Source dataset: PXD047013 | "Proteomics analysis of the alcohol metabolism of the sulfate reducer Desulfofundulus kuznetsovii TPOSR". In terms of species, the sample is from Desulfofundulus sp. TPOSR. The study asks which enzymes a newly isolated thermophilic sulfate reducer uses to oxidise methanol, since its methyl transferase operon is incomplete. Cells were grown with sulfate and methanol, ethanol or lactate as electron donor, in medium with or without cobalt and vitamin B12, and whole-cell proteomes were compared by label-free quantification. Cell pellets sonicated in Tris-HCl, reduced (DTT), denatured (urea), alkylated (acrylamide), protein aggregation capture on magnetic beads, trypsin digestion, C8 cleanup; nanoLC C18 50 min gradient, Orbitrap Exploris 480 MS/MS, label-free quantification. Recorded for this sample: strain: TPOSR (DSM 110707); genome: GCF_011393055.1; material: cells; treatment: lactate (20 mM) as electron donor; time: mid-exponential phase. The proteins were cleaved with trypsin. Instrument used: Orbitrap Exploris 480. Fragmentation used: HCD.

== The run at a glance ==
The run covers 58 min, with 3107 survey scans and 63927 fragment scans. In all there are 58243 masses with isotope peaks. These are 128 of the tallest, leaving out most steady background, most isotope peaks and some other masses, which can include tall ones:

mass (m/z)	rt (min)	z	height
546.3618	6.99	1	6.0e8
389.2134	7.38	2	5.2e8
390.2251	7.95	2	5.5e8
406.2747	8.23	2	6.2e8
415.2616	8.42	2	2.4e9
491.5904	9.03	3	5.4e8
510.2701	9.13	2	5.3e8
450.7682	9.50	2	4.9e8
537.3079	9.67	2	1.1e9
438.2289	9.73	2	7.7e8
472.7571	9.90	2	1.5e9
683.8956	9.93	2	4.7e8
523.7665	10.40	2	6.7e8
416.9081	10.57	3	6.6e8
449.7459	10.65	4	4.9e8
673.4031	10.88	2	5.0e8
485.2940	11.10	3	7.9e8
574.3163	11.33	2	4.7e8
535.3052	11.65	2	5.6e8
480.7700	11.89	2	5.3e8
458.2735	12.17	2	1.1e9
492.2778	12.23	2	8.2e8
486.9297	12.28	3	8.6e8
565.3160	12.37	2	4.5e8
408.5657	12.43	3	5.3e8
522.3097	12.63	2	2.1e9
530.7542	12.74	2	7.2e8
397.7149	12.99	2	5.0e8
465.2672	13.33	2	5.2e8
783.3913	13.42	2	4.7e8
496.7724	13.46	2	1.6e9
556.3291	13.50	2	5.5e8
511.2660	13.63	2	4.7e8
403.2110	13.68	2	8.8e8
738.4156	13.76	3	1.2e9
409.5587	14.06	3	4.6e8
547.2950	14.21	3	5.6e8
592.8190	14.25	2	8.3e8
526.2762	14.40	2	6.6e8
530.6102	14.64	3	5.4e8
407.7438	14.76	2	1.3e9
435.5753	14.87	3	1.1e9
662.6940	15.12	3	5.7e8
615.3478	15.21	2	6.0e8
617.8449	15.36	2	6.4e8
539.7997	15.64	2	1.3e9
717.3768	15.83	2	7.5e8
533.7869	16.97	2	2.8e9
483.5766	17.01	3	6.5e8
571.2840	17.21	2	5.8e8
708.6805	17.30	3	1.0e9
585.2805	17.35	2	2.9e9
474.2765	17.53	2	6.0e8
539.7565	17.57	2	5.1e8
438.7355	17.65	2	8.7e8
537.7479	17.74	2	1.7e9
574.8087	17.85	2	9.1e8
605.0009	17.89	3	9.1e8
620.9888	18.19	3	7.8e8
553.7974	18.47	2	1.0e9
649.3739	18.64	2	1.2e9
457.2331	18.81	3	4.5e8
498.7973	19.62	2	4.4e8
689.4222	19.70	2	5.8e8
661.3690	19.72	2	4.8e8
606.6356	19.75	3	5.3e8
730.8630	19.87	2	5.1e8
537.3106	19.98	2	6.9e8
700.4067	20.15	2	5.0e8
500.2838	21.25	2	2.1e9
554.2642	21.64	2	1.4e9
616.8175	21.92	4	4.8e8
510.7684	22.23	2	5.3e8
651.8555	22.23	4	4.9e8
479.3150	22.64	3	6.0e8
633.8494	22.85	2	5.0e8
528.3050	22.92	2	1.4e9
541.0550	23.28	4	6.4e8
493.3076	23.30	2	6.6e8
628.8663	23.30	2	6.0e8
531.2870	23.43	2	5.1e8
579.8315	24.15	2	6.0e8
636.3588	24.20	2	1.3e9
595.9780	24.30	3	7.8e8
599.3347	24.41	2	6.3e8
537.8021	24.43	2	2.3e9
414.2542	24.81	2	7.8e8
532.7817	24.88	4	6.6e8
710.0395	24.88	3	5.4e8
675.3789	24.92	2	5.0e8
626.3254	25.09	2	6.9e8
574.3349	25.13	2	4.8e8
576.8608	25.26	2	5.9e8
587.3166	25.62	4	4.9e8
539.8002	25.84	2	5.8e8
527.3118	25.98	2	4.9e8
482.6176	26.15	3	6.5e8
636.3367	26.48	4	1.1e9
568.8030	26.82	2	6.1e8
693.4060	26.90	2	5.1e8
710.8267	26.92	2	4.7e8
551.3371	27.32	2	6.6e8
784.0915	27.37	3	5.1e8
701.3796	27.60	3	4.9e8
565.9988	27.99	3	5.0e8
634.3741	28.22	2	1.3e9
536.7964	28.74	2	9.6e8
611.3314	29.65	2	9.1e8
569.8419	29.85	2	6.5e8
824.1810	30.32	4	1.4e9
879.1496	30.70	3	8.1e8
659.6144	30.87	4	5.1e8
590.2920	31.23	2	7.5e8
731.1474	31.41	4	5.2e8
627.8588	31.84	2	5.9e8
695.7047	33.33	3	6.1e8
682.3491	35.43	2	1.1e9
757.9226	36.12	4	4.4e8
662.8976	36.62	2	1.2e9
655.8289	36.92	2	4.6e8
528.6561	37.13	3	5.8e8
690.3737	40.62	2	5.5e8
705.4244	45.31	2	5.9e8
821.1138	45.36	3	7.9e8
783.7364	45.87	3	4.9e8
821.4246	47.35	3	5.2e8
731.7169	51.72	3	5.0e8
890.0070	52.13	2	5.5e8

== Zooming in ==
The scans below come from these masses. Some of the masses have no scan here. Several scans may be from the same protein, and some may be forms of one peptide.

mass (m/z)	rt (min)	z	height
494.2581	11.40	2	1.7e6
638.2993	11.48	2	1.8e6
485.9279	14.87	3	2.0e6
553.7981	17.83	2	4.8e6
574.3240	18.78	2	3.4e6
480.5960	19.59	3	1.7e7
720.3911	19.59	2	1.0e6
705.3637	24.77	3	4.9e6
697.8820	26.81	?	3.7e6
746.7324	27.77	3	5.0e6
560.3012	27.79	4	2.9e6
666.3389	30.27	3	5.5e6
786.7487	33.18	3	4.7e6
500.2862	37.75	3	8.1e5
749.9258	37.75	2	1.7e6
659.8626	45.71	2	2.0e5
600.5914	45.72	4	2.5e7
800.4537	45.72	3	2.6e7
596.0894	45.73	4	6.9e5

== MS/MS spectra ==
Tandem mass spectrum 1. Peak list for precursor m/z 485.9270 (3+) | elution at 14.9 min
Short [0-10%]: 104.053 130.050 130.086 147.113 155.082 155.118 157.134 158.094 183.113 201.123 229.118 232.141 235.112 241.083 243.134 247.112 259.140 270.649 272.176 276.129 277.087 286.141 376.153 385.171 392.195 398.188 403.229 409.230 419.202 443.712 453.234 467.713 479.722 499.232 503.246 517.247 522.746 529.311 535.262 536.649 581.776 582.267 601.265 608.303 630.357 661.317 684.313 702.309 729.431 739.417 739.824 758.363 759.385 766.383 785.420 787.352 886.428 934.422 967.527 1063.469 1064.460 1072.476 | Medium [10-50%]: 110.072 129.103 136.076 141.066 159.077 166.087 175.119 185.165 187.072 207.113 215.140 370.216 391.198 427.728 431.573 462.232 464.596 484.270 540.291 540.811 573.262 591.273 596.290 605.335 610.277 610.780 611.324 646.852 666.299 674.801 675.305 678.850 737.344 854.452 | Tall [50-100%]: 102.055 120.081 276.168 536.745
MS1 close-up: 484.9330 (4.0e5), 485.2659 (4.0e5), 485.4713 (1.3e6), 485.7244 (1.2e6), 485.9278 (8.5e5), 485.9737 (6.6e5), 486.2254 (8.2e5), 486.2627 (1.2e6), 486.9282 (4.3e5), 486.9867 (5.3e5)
Assignments:
* 175.119 = y(1)
* 403.229 = y(3)
* 540.291 = y(4)
* 270.649 = y(4)++
* 611.324 = y(5)
* 739.417 = y(6)
* 370.216 = y(6)++
* 854.452 = y(7)
* 427.728 = y(7)++
* 967.527 = y(8)
* 484.270 = y(8)++
* 540.811 = y(9)++
* 605.335 = y(10)++
* 678.850 = y(11)++
* 247.112 = b(2)
* 376.153 = b(3)
* 158.094 = y(1)-NH3
* 646.852 = y(11)-CH4SO++
* 183.113 = b(2)-CH4SO
* 464.596 = p-CH4SO+++
* 102.055 = imm E
* 104.053 = imm M
* 110.072 = imm H
Interpretation: VM(+15.99)ELLDKAHVER [very high]
Source protein: Hydroxylamine reductase (hcp, A0A1M6IQ41, Desulfofundulus thermosubterraneus)

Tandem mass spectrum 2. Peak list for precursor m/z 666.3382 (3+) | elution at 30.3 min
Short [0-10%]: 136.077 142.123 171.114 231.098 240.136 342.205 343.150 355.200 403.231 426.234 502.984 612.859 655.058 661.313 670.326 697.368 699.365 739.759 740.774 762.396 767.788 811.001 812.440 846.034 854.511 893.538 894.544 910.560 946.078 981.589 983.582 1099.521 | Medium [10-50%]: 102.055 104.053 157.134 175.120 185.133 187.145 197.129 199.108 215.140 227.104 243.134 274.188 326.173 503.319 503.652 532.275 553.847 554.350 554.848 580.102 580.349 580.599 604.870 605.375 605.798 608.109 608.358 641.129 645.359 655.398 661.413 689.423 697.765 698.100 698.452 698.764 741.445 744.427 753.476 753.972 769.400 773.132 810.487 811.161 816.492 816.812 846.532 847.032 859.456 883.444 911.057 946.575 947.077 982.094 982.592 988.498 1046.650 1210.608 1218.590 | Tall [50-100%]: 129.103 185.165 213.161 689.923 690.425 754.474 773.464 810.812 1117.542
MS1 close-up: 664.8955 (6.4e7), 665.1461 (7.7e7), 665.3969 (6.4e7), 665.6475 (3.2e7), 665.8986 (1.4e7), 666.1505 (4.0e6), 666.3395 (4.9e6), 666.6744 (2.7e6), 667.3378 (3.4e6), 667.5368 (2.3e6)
Assignments:
* 175.120 = y(1)
* 274.188 = y(2)
* 403.231 = y(3)
* 769.400 = y(7)
* 883.444 = y(8)
* 1210.608 = y(11)
* 605.798 = y(11)++
* 670.326 = y(12)++
* 762.396 = y(14)++
* 661.313 = y(12)-H2O++
* 343.150 = b(4)-H2O
* 102.055 = imm E
* 104.053 = imm M
Interpretation: AGMTLAIEPMVNAGTHEVR [high]
Source protein: Methionine aminopeptidase (map, A0A1M6G9T3, Desulfofundulus thermosubterraneus)

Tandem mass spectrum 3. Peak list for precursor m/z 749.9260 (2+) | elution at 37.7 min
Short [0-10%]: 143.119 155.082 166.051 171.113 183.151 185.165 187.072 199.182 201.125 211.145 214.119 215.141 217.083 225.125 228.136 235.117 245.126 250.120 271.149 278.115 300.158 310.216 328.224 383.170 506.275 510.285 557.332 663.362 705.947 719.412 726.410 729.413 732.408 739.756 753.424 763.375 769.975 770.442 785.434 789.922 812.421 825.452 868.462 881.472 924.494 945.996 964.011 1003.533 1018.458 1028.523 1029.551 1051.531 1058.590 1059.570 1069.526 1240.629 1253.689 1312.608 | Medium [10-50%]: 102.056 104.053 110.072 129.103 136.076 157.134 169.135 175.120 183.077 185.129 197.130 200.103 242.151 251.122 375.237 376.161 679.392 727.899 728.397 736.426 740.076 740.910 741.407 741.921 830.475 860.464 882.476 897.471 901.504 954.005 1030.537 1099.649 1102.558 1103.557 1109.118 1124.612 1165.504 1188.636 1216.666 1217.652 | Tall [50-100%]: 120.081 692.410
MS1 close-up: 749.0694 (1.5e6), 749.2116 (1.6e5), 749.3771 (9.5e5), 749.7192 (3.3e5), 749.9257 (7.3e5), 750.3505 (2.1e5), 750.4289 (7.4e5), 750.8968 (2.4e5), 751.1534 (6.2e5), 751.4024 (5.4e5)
Assignments:
* 175.120 = y(1)
* 375.237 = y(3)
* 830.475 = y(8)
* 901.504 = y(9)
* 1099.649 = y(11)
* 692.410 = y(14)++
* 187.072 = b(2)
* 825.452 = b(9)
* 1124.612 = b(12)
* 245.126 = y(2)-NH3
* 383.170 = b(4)-NH3
* 740.910 = p-H2O++
* 741.407 = p-NH3++
* 228.136 = internal-VAG
* 300.158 = internal-LGE
* 102.056 = imm E
Interpretation: DAGRVVAGVLGELSR [very high]
Source protein: Methionine aminopeptidase (map, A0A1M6G9T3, Desulfofundulus thermosubterraneus)

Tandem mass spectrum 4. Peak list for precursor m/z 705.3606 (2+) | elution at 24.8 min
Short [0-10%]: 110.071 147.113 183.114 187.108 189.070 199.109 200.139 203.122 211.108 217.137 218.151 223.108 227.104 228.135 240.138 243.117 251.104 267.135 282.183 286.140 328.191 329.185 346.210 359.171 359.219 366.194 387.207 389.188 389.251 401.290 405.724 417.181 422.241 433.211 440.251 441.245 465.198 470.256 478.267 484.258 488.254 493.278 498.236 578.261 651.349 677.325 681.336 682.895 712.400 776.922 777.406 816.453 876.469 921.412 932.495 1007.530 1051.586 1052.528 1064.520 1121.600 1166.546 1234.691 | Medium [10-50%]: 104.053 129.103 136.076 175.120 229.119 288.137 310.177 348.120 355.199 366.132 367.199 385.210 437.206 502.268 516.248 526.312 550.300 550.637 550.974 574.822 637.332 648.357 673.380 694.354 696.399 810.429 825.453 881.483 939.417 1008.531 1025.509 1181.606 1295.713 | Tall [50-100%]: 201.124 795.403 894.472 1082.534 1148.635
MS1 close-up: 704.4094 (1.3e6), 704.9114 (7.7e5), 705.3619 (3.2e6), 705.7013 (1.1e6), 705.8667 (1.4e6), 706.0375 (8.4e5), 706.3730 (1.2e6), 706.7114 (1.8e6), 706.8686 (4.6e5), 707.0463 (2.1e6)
Assignments:
* 147.113 = y(1)
* 218.151 = y(2)
* 346.210 = y(3)
* 493.278 = y(4)
* 550.300 = y(5)
* 637.332 = y(6)
* 694.354 = y(7)
* 795.403 = y(8)
* 894.472 = y(9)
* 1025.509 = y(10)
* 1082.534 = y(11)
* 1181.606 = y(12)
* 229.119 = b(2)
* 328.191 = b(3)
* 385.210 = b(4)
* 516.248 = b(5)
* 1064.520 = b(11)
* 129.103 = y(1)-H2O
* 200.139 = y(2)-H2O
* 329.185 = y(3)-NH3
* 677.325 = y(7)-NH3
* 876.469 = y(9)-H2O
* 211.108 = b(2)-H2O
* 310.177 = b(3)-H2O
* 367.199 = b(4)-H2O
* 498.236 = b(5)-H2O
* 201.124 = a(2)
* 488.254 = a(5)
* 189.070 = internal-GM
* 288.137 = internal-VGM
* 387.207 = internal-VVGM
* 389.188 = internal-GMVT
* 104.053 = imm M
Interpretation: EVVGMVTGSGFQAK [very high]
Source protein: DUF458 domain-containing protein (SAMN02745219_03241, A0A1M6LTY2, Desulfofundulus thermosubterraneus)
Likely co-fragmented peptide: YSDVPEKFPGIAHFHTIR (3+), giving y(1) 175.120, b(2) 251.104, b(3) 366.132, y(3) 389.251, b(4) 465.198, y(4) 526.312, y(5) 673.380, y(7) 881.483, y(9) 1051.586, y(10) 1148.635, y(11) 1295.713

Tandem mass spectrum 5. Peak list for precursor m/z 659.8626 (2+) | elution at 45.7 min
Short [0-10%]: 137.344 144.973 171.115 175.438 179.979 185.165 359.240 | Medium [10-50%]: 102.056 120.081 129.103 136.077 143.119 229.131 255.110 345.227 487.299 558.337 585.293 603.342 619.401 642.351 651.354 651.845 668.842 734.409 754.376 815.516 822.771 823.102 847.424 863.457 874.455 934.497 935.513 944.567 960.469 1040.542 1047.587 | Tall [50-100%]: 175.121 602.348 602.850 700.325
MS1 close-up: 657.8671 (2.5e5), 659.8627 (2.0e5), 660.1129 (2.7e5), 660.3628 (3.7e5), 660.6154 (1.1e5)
Assignments:
* 175.121 = y(1)
* 359.240 = y(3)
* 619.401 = y(5)
* 734.409 = y(6)
* 863.457 = y(7)
* 934.497 = y(8)
* 1047.587 = y(9)
* 602.348 = y(10)++
* 585.293 = b(5)
* 700.325 = b(6)
* 960.469 = b(8)
* 229.131 = y(2)-NH3
* 255.110 = b(2)-NH3
* 651.354 = p-NH3++
* 102.056 = imm E
* 120.081 = imm F
* 602.850 = y(10)++ 13C
Interpretation: DRLAEDFILAR [very high]
Source protein: Methionine aminopeptidase (map, A0A1M6G9T3, Desulfofundulus thermosubterraneus)

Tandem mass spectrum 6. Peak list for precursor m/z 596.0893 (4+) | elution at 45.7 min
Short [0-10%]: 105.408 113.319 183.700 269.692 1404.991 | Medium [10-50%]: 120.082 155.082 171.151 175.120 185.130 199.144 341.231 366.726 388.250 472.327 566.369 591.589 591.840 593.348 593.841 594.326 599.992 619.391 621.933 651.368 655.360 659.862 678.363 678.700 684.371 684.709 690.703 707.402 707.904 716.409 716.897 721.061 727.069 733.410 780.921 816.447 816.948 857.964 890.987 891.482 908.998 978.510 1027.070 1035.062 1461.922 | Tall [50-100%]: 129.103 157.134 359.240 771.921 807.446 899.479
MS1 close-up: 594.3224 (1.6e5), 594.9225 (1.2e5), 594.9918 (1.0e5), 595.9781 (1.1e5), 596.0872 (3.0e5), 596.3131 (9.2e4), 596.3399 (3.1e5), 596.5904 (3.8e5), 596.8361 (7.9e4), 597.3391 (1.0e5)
Assignments: -
Interpretation: no reliable match

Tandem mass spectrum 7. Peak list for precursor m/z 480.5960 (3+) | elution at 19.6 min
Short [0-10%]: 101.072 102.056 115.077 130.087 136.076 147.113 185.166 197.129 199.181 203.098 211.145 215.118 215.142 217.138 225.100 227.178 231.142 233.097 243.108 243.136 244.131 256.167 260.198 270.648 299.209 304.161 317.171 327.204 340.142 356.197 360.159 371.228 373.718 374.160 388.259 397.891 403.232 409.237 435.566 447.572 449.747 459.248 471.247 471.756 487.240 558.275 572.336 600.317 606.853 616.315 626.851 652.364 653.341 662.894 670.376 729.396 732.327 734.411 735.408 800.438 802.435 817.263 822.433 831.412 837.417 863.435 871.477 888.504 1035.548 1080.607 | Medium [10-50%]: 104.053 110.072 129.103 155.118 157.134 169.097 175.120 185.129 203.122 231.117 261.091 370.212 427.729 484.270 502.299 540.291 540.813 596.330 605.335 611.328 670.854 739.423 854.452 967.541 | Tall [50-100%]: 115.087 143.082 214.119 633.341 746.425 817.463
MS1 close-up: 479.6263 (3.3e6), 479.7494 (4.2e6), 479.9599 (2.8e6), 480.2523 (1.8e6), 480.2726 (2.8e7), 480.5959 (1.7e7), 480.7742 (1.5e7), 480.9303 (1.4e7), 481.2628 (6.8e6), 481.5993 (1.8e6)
Relative to scan 1, this peptide measures about 15.99 Da lighter. Recurring here: scan 1's y(6), y(6)++, y(7), y(7)++, y(8), y(8)++, y(9)++ and y(10)++. Shifted by that mass, divided by the ion's charge: that scan's b(2) to 231.117, b(3) to 360.159, y(11)++ to 670.854.
Assignments:
* 175.120 = y(1)
* 304.161 = y(2)
* 403.232 = y(3)
* 540.291 = y(4)
* 270.648 = y(4)++
* 611.328 = y(5)
* 739.423 = y(6)
* 370.212 = y(6)++
* 854.452 = y(7)
* 427.729 = y(7)++
* 967.541 = y(8)
* 484.270 = y(8)++
* 1080.607 = y(9)
* 540.813 = y(9)++
* 605.335 = y(10)++
* 670.854 = y(11)++
* 447.572 = y(11)+++
* 231.117 = b(2)
* 360.159 = b(3)
* 633.341 = b(11)++
* 837.417 = y(7)-NH3
* 596.330 = y(10)-H2O++
* 203.122 = a(2)
* 199.181 = internal-LL-CO
* 227.178 = internal-LL
* 233.097 = internal-ME-CO
* 243.136 = internal-EL
* 244.131 = internal-DK
* 261.091 = internal-ME
* 471.247 = internal-ELLD
* 102.056 = imm E
* 104.053 = imm M
* 110.072 = imm H
Interpretation: VMELLDKAHVER [very high]
Source protein: Hydroxylamine reductase (hcp, A0A1M6IQ41, Desulfofundulus thermosubterraneus)
Likely co-fragmented peptide: AAALMNQLK (2+), giving b(2) 143.082, y(1) 147.113, b(3) 214.119, y(2) 260.198, b(4) 327.204, y(3) 388.259, y(4) 502.299, y(6) 746.425, y(7) 817.463, y(8) 888.504

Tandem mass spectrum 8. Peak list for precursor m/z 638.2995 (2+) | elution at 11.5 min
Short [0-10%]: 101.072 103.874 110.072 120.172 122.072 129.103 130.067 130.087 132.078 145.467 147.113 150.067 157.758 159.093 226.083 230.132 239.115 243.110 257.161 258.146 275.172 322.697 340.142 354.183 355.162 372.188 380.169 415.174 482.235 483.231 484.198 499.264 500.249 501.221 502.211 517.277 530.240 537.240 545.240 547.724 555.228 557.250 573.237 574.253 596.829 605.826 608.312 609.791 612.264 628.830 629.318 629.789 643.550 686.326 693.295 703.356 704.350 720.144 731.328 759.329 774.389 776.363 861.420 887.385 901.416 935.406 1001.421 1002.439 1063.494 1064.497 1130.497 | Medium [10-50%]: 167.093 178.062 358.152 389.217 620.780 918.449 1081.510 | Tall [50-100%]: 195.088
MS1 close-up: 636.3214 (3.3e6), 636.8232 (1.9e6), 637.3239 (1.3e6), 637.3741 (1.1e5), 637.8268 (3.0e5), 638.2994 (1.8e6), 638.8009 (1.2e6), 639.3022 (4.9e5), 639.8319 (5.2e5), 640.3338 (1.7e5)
Assignments:
* 147.113 = y(1)
* 275.172 = y(2)
* 389.217 = y(3)
* 517.277 = y(4)
* 703.356 = y(5)
* 774.389 = y(6)
* 861.420 = y(7)
* 918.449 = y(8)
* 1081.510 = y(9)
* 609.791 = y(10)++
* 195.088 = b(2)
* 358.152 = b(3)
* 415.174 = b(4)
* 502.211 = b(5)
* 573.237 = b(6)
* 759.329 = b(7)
* 380.169 = b(7)++
* 887.385 = b(8)
* 1001.421 = b(9)
* 501.221 = b(9)++
* 129.103 = y(1)-H2O
* 130.087 = y(1)-NH3
* 257.161 = y(2)-H2O
* 258.146 = y(2)-NH3
* 372.188 = y(3)-NH3
* 499.264 = y(4)-H2O
* 500.249 = y(4)-NH3
* 686.326 = y(5)-NH3
* 901.416 = y(8)-NH3
* 1063.494 = y(9)-H2O
* 1064.497 = y(9)-NH3
* 340.142 = b(3)-H2O
* 484.198 = b(5)-H2O
* 555.228 = b(6)-H2O
* 167.093 = a(2)
* 731.328 = a(7)
* 629.789 = p-NH3++
* 243.110 = internal-QN
* 557.250 = internal-WQNQ
* 101.072 = imm Q
* 110.072 = imm H
* 159.093 = imm W
Interpretation: GHYGSAWQNQK [very high]
Source protein: Hydroxylamine reductase (hcp, A0A1M6IQ41, Desulfofundulus thermosubterraneus)

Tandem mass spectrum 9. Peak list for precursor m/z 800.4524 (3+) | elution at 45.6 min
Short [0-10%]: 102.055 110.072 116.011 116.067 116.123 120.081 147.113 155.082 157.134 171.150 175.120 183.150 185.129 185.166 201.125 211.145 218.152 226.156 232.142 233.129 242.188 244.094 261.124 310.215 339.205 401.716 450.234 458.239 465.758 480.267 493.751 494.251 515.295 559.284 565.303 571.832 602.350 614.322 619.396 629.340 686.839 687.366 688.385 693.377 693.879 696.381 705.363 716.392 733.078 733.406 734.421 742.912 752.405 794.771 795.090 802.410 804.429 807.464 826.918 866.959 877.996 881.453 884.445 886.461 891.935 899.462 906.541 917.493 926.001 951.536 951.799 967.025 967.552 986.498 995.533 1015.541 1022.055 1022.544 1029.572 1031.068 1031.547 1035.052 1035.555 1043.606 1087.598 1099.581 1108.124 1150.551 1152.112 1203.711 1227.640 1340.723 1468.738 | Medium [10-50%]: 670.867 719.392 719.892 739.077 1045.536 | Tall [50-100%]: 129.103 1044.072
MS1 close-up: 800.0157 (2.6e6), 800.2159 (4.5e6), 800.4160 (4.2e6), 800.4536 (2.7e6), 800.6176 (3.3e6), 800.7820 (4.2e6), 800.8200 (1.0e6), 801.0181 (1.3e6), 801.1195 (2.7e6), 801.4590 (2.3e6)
Compared with scan 5, this peptide measures about 1080.62 Da heavier. The peaks in common include that scan's y(1), y(5), y(6) and y(10)++.
Assignments:
* 175.120 = y(1)
* 619.396 = y(5)
* 734.421 = y(6)
* 602.350 = y(10)++
* 716.392 = y(12)++
* 866.959 = y(15)++
* 917.493 = y(16)++
* 967.025 = y(17)++
* 995.533 = y(18)++
* 1044.072 = y(19)++
* 696.381 = y(19)+++
* 1108.124 = y(20)++
* 739.077 = y(20)+++
* 185.129 = b(2)
* 1029.572 = y(9)-H2O
* 515.295 = y(9)-H2O++
* 1035.052 = y(19)-H2O++
* 1035.555 = y(19)-NH3++
* 1099.581 = y(20)-NH3++
* 157.134 = a(2)
* 794.771 = p-NH3+++
* 102.055 = imm E
* 120.081 = imm F
Interpretation: AIKPGVTTAELDRLAEDFILAR [very high]
Source protein: Methionine aminopeptidase (map, A0A1M6G9T3, Desulfofundulus thermosubterraneus)

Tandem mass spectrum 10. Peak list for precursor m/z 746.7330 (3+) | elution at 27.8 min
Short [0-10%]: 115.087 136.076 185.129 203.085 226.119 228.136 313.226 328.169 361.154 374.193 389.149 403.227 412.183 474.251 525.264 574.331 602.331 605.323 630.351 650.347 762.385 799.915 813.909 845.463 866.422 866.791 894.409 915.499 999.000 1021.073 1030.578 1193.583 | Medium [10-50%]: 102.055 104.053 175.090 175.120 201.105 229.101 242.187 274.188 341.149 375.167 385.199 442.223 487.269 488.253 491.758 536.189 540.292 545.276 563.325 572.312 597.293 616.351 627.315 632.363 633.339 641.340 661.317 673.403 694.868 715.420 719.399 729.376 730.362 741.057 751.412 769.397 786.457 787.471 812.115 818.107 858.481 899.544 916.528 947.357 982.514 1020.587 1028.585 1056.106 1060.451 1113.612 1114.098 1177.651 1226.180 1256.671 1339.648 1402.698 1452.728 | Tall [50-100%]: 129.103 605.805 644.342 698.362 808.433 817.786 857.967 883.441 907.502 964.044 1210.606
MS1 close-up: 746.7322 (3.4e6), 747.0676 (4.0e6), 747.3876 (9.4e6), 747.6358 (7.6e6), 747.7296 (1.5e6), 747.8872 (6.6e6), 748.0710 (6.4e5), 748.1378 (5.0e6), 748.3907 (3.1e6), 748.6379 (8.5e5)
Compared with scan 2, this peptide measures about 241.18 Da heavier. The peaks in common include scan 2's y(1), y(2), y(3), y(7), y(8), y(11), y(11)++ and y(14)++.
Assignments:
* 175.120 = y(1)
* 274.188 = y(2)
* 403.227 = y(3)
* 540.292 = y(4)
* 641.340 = y(5)
* 698.362 = y(6)
* 769.397 = y(7)
* 385.199 = y(7)++
* 883.441 = y(8)
* 442.223 = y(8)++
* 982.514 = y(9)
* 491.758 = y(9)++
* 1210.606 = y(11)
* 605.805 = y(11)++
* 1339.648 = y(12)
* 1452.728 = y(13)
* 762.385 = y(14)++
* 999.000 = y(19)++
* 242.187 = b(2)
* 313.226 = b(3)
* 602.331 = b(6)
* 715.420 = b(7)
* 786.457 = b(8)
* 899.544 = b(9)
* 1028.585 = b(10)
* 563.325 = b(11)++
* 1256.671 = b(12)
* 866.422 = y(8)-NH3
* 1193.583 = y(11)-NH3
* 597.293 = y(11)-NH3++
* 661.317 = y(12)-H2O++
* 741.057 = p-NH3+++
* 328.169 = internal-PMV
* 361.154 = internal-AGMT
* 102.055 = imm E
* 104.053 = imm M
Interpretation: LKAGMTLAIEPMVNAGTHEVR [very high]
Source protein: Methionine aminopeptidase (map, A0A1M6G9T3, Desulfofundulus thermosubterraneus)
Likely co-fragmented peptide: MAGEM(+15.99)PQDAIIVVNLSGRGDKDVQTVAR (4+), giving b(2) 203.085, b(4) 389.149, b(5) 536.189, y(5) 574.331, y(6) 673.403, y(8) 916.528, b(9) 947.357, b(10) 1060.451

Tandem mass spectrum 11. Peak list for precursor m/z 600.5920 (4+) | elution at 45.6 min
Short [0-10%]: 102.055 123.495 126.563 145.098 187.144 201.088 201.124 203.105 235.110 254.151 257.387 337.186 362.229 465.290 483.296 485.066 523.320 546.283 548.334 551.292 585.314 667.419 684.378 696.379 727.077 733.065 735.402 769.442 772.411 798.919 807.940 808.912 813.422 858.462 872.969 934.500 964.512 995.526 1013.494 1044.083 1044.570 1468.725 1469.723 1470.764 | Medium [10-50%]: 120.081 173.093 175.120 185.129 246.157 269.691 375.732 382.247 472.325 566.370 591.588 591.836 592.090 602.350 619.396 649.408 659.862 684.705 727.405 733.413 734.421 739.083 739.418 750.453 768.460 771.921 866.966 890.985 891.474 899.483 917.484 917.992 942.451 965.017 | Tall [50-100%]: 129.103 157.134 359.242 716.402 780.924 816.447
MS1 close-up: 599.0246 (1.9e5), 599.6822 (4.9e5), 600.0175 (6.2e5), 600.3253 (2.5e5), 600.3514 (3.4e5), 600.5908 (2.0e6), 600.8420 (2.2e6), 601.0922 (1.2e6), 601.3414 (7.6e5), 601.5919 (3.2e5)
Same neutral mass as scan 9, in a different charge state and at about the same time. The peaks in common include scan 9's y(6), y(10)++, y(12)++, y(15)++, y(16)++, y(18)++, y(19)+++ and y(20)+++.
Assignments:
* 175.120 = y(1)
* 246.157 = y(2)
* 359.242 = y(3)
* 472.325 = y(4)
* 619.396 = y(5)
* 734.421 = y(6)
* 934.500 = y(8)
* 602.350 = y(10)++
* 659.862 = y(11)++
* 716.402 = y(12)++
* 780.924 = y(13)++
* 816.447 = y(14)++
* 866.966 = y(15)++
* 917.484 = y(16)++
* 995.526 = y(18)++
* 696.379 = y(19)+++
* 739.083 = y(20)+++
* 185.129 = b(2)
* 566.370 = b(6)
* 667.419 = b(7)
* 768.460 = b(8)
* 733.413 = b(14)++
* 890.985 = b(17)++
* 964.512 = b(18)++
* 771.921 = y(13)-H2O++
* 772.411 = y(13)-NH3++
* 807.940 = y(14)-NH3++
* 858.462 = y(15)-NH3++
* 649.408 = b(7)-H2O
* 750.453 = b(8)-H2O
* 375.732 = b(8)-H2O++
* 157.134 = a(2)
* 145.098 = internal-TA-CO
* 173.093 = internal-TA
* 201.088 = internal-AE
* 201.124 = internal-VT
* 203.105 = internal-TT
* 254.151 = internal-PGV
* 382.247 = internal-KPGV
* 102.055 = imm E
* 120.081 = imm F
* 739.418 = y(20)+++ 13C
* 917.992 = y(16)++ 13C
* 965.017 = b(18)++ 13C
Interpretation: AIKPGVTTAELDRLAEDFILAR [very high]
Source protein: Methionine aminopeptidase (map, A0A1M6G9T3, Desulfofundulus thermosubterraneus)

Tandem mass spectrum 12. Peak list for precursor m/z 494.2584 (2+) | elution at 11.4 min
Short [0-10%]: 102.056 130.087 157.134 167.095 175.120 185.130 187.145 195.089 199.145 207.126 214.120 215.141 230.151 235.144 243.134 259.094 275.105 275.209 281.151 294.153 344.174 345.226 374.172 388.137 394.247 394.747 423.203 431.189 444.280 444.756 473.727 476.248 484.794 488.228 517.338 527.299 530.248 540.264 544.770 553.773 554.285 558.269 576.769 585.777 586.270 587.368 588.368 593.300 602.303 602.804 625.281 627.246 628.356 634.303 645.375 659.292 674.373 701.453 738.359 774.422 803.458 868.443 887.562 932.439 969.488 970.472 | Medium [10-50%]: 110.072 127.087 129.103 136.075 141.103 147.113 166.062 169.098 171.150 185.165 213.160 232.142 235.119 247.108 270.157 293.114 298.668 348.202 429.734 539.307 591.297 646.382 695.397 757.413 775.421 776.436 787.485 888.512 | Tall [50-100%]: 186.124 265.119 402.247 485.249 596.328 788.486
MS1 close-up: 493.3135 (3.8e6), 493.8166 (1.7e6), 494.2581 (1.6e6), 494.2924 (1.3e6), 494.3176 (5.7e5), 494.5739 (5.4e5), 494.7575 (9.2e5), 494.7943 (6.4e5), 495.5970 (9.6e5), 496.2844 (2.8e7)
Assignments:
* 175.120 = y(1)
* 232.142 = y(2)
* 345.226 = y(3)
* 402.247 = y(4)
* 539.307 = y(5)
* 270.157 = y(5)++
* 596.328 = y(6)
* 298.668 = y(6)++
* 695.397 = y(7)
* 348.202 = y(7)++
* 429.734 = y(8)++
* 293.114 = b(2)
* 586.270 = b(5)
* 275.105 = b(2)-H2O
* 374.172 = b(3)-H2O
* 625.281 = b(6)-H2O
* 738.359 = b(7)-H2O
* 102.056 = a(1)
* 265.119 = a(2)
* 558.269 = a(5)
* 485.249 = p-H2O++
* 167.095 = internal-GH-CO
* 195.089 = internal-GH
* 110.072 = imm H
* 136.075 = imm Y
Interpretation: EYVGHGIGR [very high]
Source protein: Methionine aminopeptidase (map, A0A1M6G9T3, Desulfofundulus thermosubterraneus)

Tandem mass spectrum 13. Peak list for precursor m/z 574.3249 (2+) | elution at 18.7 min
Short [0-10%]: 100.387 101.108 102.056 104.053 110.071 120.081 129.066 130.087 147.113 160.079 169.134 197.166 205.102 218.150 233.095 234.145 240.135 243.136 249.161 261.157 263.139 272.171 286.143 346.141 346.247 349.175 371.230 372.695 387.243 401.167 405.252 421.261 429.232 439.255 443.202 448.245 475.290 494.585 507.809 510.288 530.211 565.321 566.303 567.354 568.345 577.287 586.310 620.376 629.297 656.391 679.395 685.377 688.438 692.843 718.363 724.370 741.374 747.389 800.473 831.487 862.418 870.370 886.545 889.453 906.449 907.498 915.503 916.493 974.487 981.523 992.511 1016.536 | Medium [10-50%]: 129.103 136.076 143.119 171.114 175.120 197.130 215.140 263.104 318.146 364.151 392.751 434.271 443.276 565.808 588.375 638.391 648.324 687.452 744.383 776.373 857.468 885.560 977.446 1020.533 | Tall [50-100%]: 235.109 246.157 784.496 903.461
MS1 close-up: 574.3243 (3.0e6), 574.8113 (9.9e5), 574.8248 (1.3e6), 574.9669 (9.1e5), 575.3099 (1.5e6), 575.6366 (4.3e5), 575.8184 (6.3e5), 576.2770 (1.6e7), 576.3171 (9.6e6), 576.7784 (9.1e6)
Assignments:
* 147.113 = y(1)
* 218.150 = y(2)
* 346.247 = y(3)
* 475.290 = y(4)
* 588.375 = y(5)
* 784.496 = y(7)
* 392.751 = y(7)++
* 443.276 = y(8)++
* 263.104 = b(2)
* 364.151 = b(3)
* 129.103 = y(1)-H2O
* 130.087 = y(1)-NH3
* 434.271 = y(8)-H2O++
* 507.809 = y(9)-H2O++
* 346.141 = b(3)-H2O
* 235.109 = a(2)
* 565.321 = p-H2O++
* 565.808 = p-NH3++
* 371.230 = internal-IEK
* 439.255 = internal-PVIE
* 567.354 = internal-PVIEK
* 638.391 = internal-PVIEKA
* 101.108 = imm K
* 102.056 = imm E
* 120.081 = imm F
Interpretation: DFTPVIEKAK [very high]
Source protein: Hydroxylamine reductase (hcp, A0A1M6IQ41, Desulfofundulus thermosubterraneus)
Likely co-fragmented peptide: GLDDVAEVDSK (2+), giving b(2) 171.114, y(2) 234.145, b(3) 286.143, y(3) 349.175, b(4) 401.167, y(4) 448.245, y(5) 577.287, y(6) 648.324, y(7) 747.389, y(8) 862.418, y(9) 977.446

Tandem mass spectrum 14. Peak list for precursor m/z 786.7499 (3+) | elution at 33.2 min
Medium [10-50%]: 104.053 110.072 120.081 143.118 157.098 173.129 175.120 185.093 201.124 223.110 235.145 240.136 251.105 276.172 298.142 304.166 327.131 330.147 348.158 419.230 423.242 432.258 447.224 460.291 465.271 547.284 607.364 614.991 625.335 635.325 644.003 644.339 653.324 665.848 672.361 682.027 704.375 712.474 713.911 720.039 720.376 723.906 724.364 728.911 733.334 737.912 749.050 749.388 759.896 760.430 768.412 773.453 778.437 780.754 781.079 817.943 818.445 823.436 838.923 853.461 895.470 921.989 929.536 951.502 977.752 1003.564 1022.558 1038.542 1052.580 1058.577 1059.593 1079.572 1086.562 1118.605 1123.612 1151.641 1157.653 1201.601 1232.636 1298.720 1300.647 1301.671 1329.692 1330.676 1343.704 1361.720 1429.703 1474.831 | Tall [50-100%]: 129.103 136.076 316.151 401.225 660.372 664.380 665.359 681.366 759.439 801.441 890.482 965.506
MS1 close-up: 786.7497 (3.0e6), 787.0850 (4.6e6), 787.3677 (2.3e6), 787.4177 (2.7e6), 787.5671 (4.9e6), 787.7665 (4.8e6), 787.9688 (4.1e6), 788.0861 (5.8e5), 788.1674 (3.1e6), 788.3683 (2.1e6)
Assignments:
* 175.120 = y(1)
* 460.291 = y(4)
* 607.364 = y(5)
* 664.380 = y(6)
* 801.441 = y(7)
* 401.225 = y(7)++
* 929.536 = y(8)
* 465.271 = y(8)++
* 1058.577 = y(9)
* 1157.653 = y(10)
* 704.375 = y(12)++
* 768.412 = y(13)++
* 817.943 = y(14)++
* 853.461 = y(15)++
* 921.989 = y(16)++
* 965.506 = y(17)++
* 1079.572 = y(19)++
* 720.039 = y(19)+++
* 749.050 = y(20)+++
* 201.124 = b(2)
* 316.151 = b(3)
* 653.324 = b(6)
* 724.364 = b(7)
* 823.436 = b(8)
* 951.502 = b(9)
* 1038.542 = b(10)
* 1201.601 = b(11)
* 1300.647 = b(12)
* 1429.703 = b(13)
* 759.896 = y(13)-NH3++
* 298.142 = b(3)-H2O
* 635.325 = b(6)-H2O
* 838.923 = b(15)-H2O++
* 173.129 = a(2)
* 625.335 = a(6)
* 780.754 = p-H2O+++
* 781.079 = p-NH3+++
* 223.110 = internal-SY-CO
* 251.105 = internal-SY
* 110.072 = imm H
* 120.081 = imm F
* 136.076 = imm Y
* 720.376 = y(19)+++ 13C
* 749.388 = y(20)+++ 13C
* 818.445 = y(14)++ 13C
Interpretation: LSDISHAVQSYVEKHGFSVVR [very high]
Source protein: Methionine aminopeptidase (map, A0A1M6G9T3, Desulfofundulus thermosubterraneus)

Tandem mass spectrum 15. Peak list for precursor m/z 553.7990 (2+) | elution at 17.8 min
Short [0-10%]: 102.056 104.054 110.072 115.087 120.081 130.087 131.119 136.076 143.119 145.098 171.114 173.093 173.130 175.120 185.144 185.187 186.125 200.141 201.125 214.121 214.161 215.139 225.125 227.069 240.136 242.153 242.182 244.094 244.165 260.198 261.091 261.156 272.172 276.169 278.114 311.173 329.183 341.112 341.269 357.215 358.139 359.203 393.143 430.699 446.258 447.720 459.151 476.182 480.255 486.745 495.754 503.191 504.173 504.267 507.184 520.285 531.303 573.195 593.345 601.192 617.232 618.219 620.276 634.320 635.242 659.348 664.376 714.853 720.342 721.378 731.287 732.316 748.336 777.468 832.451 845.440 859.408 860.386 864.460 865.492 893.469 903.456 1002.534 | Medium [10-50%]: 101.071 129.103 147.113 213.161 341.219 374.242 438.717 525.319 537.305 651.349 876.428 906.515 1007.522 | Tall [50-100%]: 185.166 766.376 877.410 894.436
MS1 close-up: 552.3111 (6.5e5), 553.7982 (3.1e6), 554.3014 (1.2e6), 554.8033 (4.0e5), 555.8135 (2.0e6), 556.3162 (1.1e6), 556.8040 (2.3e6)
Assignments:
* 147.113 = y(1)
* 260.198 = y(2)
* 374.242 = y(3)
* 537.305 = y(4)
* 651.349 = y(5)
* 766.376 = y(6)
* 894.436 = y(7)
* 447.720 = y(7)++
* 1007.522 = y(8)
* 504.267 = y(8)++
* 213.161 = b(2)
* 341.219 = b(3)
* 129.103 = y(1)-H2O
* 130.087 = y(1)-NH3
* 357.215 = y(3)-NH3
* 634.320 = y(5)-NH3
* 876.428 = y(7)-H2O
* 877.410 = y(7)-NH3
* 438.717 = y(7)-H2O++
* 495.754 = y(8)-NH3++
* 185.166 = a(2)
* 242.153 = internal-LQ
* 244.094 = internal-QD
* 278.114 = internal-NY
* 358.139 = internal-QDN
* 393.143 = internal-DNY
* 507.184 = internal-DNYN
* 101.071 = imm Q
* 136.076 = imm Y
Interpretation: VLQDNYNLK [very high]
Source protein: Hydroxylamine reductase (hcp, A0A1M6IQ41, Desulfofundulus thermosubterraneus)

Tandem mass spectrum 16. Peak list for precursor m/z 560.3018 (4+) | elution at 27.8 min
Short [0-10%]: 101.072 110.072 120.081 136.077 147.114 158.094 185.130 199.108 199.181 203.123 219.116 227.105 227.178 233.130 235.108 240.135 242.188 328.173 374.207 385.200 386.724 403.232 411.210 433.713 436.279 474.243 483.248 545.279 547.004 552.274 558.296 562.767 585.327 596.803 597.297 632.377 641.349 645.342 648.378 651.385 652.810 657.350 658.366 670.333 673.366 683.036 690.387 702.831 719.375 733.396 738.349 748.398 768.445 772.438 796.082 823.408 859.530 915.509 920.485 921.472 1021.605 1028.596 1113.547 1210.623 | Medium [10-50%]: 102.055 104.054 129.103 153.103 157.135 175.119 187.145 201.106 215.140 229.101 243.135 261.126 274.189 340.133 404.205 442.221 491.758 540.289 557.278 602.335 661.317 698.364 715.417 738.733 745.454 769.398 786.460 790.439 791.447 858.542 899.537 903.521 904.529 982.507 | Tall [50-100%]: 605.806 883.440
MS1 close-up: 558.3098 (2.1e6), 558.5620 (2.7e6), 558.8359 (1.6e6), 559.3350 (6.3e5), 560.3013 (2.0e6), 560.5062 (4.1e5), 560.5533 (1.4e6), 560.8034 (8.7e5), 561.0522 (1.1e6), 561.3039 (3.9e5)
The same neutral mass as scan 10, in a different charge state and at about the same time. Shared peaks include that scan's y(7), y(7)++, y(8), y(8)++, y(9), y(9)++, y(11) and y(11)++.
Assignments:
* 175.119 = y(1)
* 274.189 = y(2)
* 403.232 = y(3)
* 540.289 = y(4)
* 641.349 = y(5)
* 698.364 = y(6)
* 769.398 = y(7)
* 385.200 = y(7)++
* 883.440 = y(8)
* 442.221 = y(8)++
* 982.507 = y(9)
* 491.758 = y(9)++
* 328.173 = y(9)+++
* 1113.547 = y(10)
* 557.278 = y(10)++
* 1210.623 = y(11)
* 605.806 = y(11)++
* 404.205 = y(11)+++
* 670.333 = y(12)++
* 242.188 = b(2)
* 602.335 = b(6)
* 715.417 = b(7)
* 786.460 = b(8)
* 899.537 = b(9)
* 1028.596 = b(10)
* 158.094 = y(1)-NH3
* 433.713 = y(8)-NH3++
* 483.248 = y(9)-NH3++
* 596.803 = y(11)-H2O++
* 597.297 = y(11)-NH3++
* 661.317 = y(12)-H2O++
* 768.445 = b(8)-H2O
* 157.135 = internal-LA-CO
* 185.130 = internal-LA
* 187.145 = internal-TL-CO
* 199.108 = internal-EP-CO
* 201.106 = internal-PM-CO
* 215.140 = internal-TL
* 227.105 = internal-EP
* 229.101 = internal-PM
* 243.135 = internal-IE
* 102.055 = imm E
* 104.054 = imm M
* 110.072 = imm H
Interpretation: LKAGMTLAIEPMVNAGTHEVR [very high]
Source protein: Methionine aminopeptidase (map, A0A1M6G9T3, Desulfofundulus thermosubterraneus)

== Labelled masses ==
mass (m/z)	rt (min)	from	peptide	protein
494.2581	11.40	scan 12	EYVGHGIGR	map
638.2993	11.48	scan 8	GHYGSAWQNQK	hcp
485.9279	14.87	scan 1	VM(+15.99)ELLDKAHVER	hcp
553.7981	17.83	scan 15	VLQDNYNLK	hcp
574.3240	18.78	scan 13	DFTPVIEKAK	hcp
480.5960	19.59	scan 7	VMELLDKAHVER	hcp
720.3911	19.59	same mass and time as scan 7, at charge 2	VMELLDKAHVER	hcp
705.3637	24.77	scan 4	EVVGMVTGSGFQAK	DUF458 domain-containing protein (A0A1M6LTY2)
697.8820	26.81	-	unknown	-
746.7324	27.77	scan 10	LKAGMTLAIEPMVNAGTHEVR	map
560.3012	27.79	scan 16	LKAGMTLAIEPMVNAGTHEVR	map
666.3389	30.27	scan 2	AGMTLAIEPMVNAGTHEVR	map
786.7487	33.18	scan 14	LSDISHAVQSYVEKHGFSVVR	map
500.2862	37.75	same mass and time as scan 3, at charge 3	DAGRVVAGVLGELSR	map
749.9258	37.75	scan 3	DAGRVVAGVLGELSR	map
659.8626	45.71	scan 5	DRLAEDFILAR	map
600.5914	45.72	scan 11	AIKPGVTTAELDRLAEDFILAR	map
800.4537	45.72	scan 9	AIKPGVTTAELDRLAEDFILAR	map
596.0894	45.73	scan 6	unknown	-

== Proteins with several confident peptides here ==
- Scans 1, 7, 8, 13 and 15: 4 peptides of Hydroxylamine reductase (hcp, A0A1M6IQ41, Desulfofundulus thermosubterraneus). These scans cover residues 94-105, 171-181, 227-236 and 405-413 of its 428 residues.
- Scans 2, 3, 5, 9, 10, 11, 12, 14 and 16: 7 peptides of Methionine aminopeptidase (map, A0A1M6G9T3, Desulfofundulus thermosubterraneus). These scans cover residues 15-51, 143-172 and 192-212 of its 248 residues.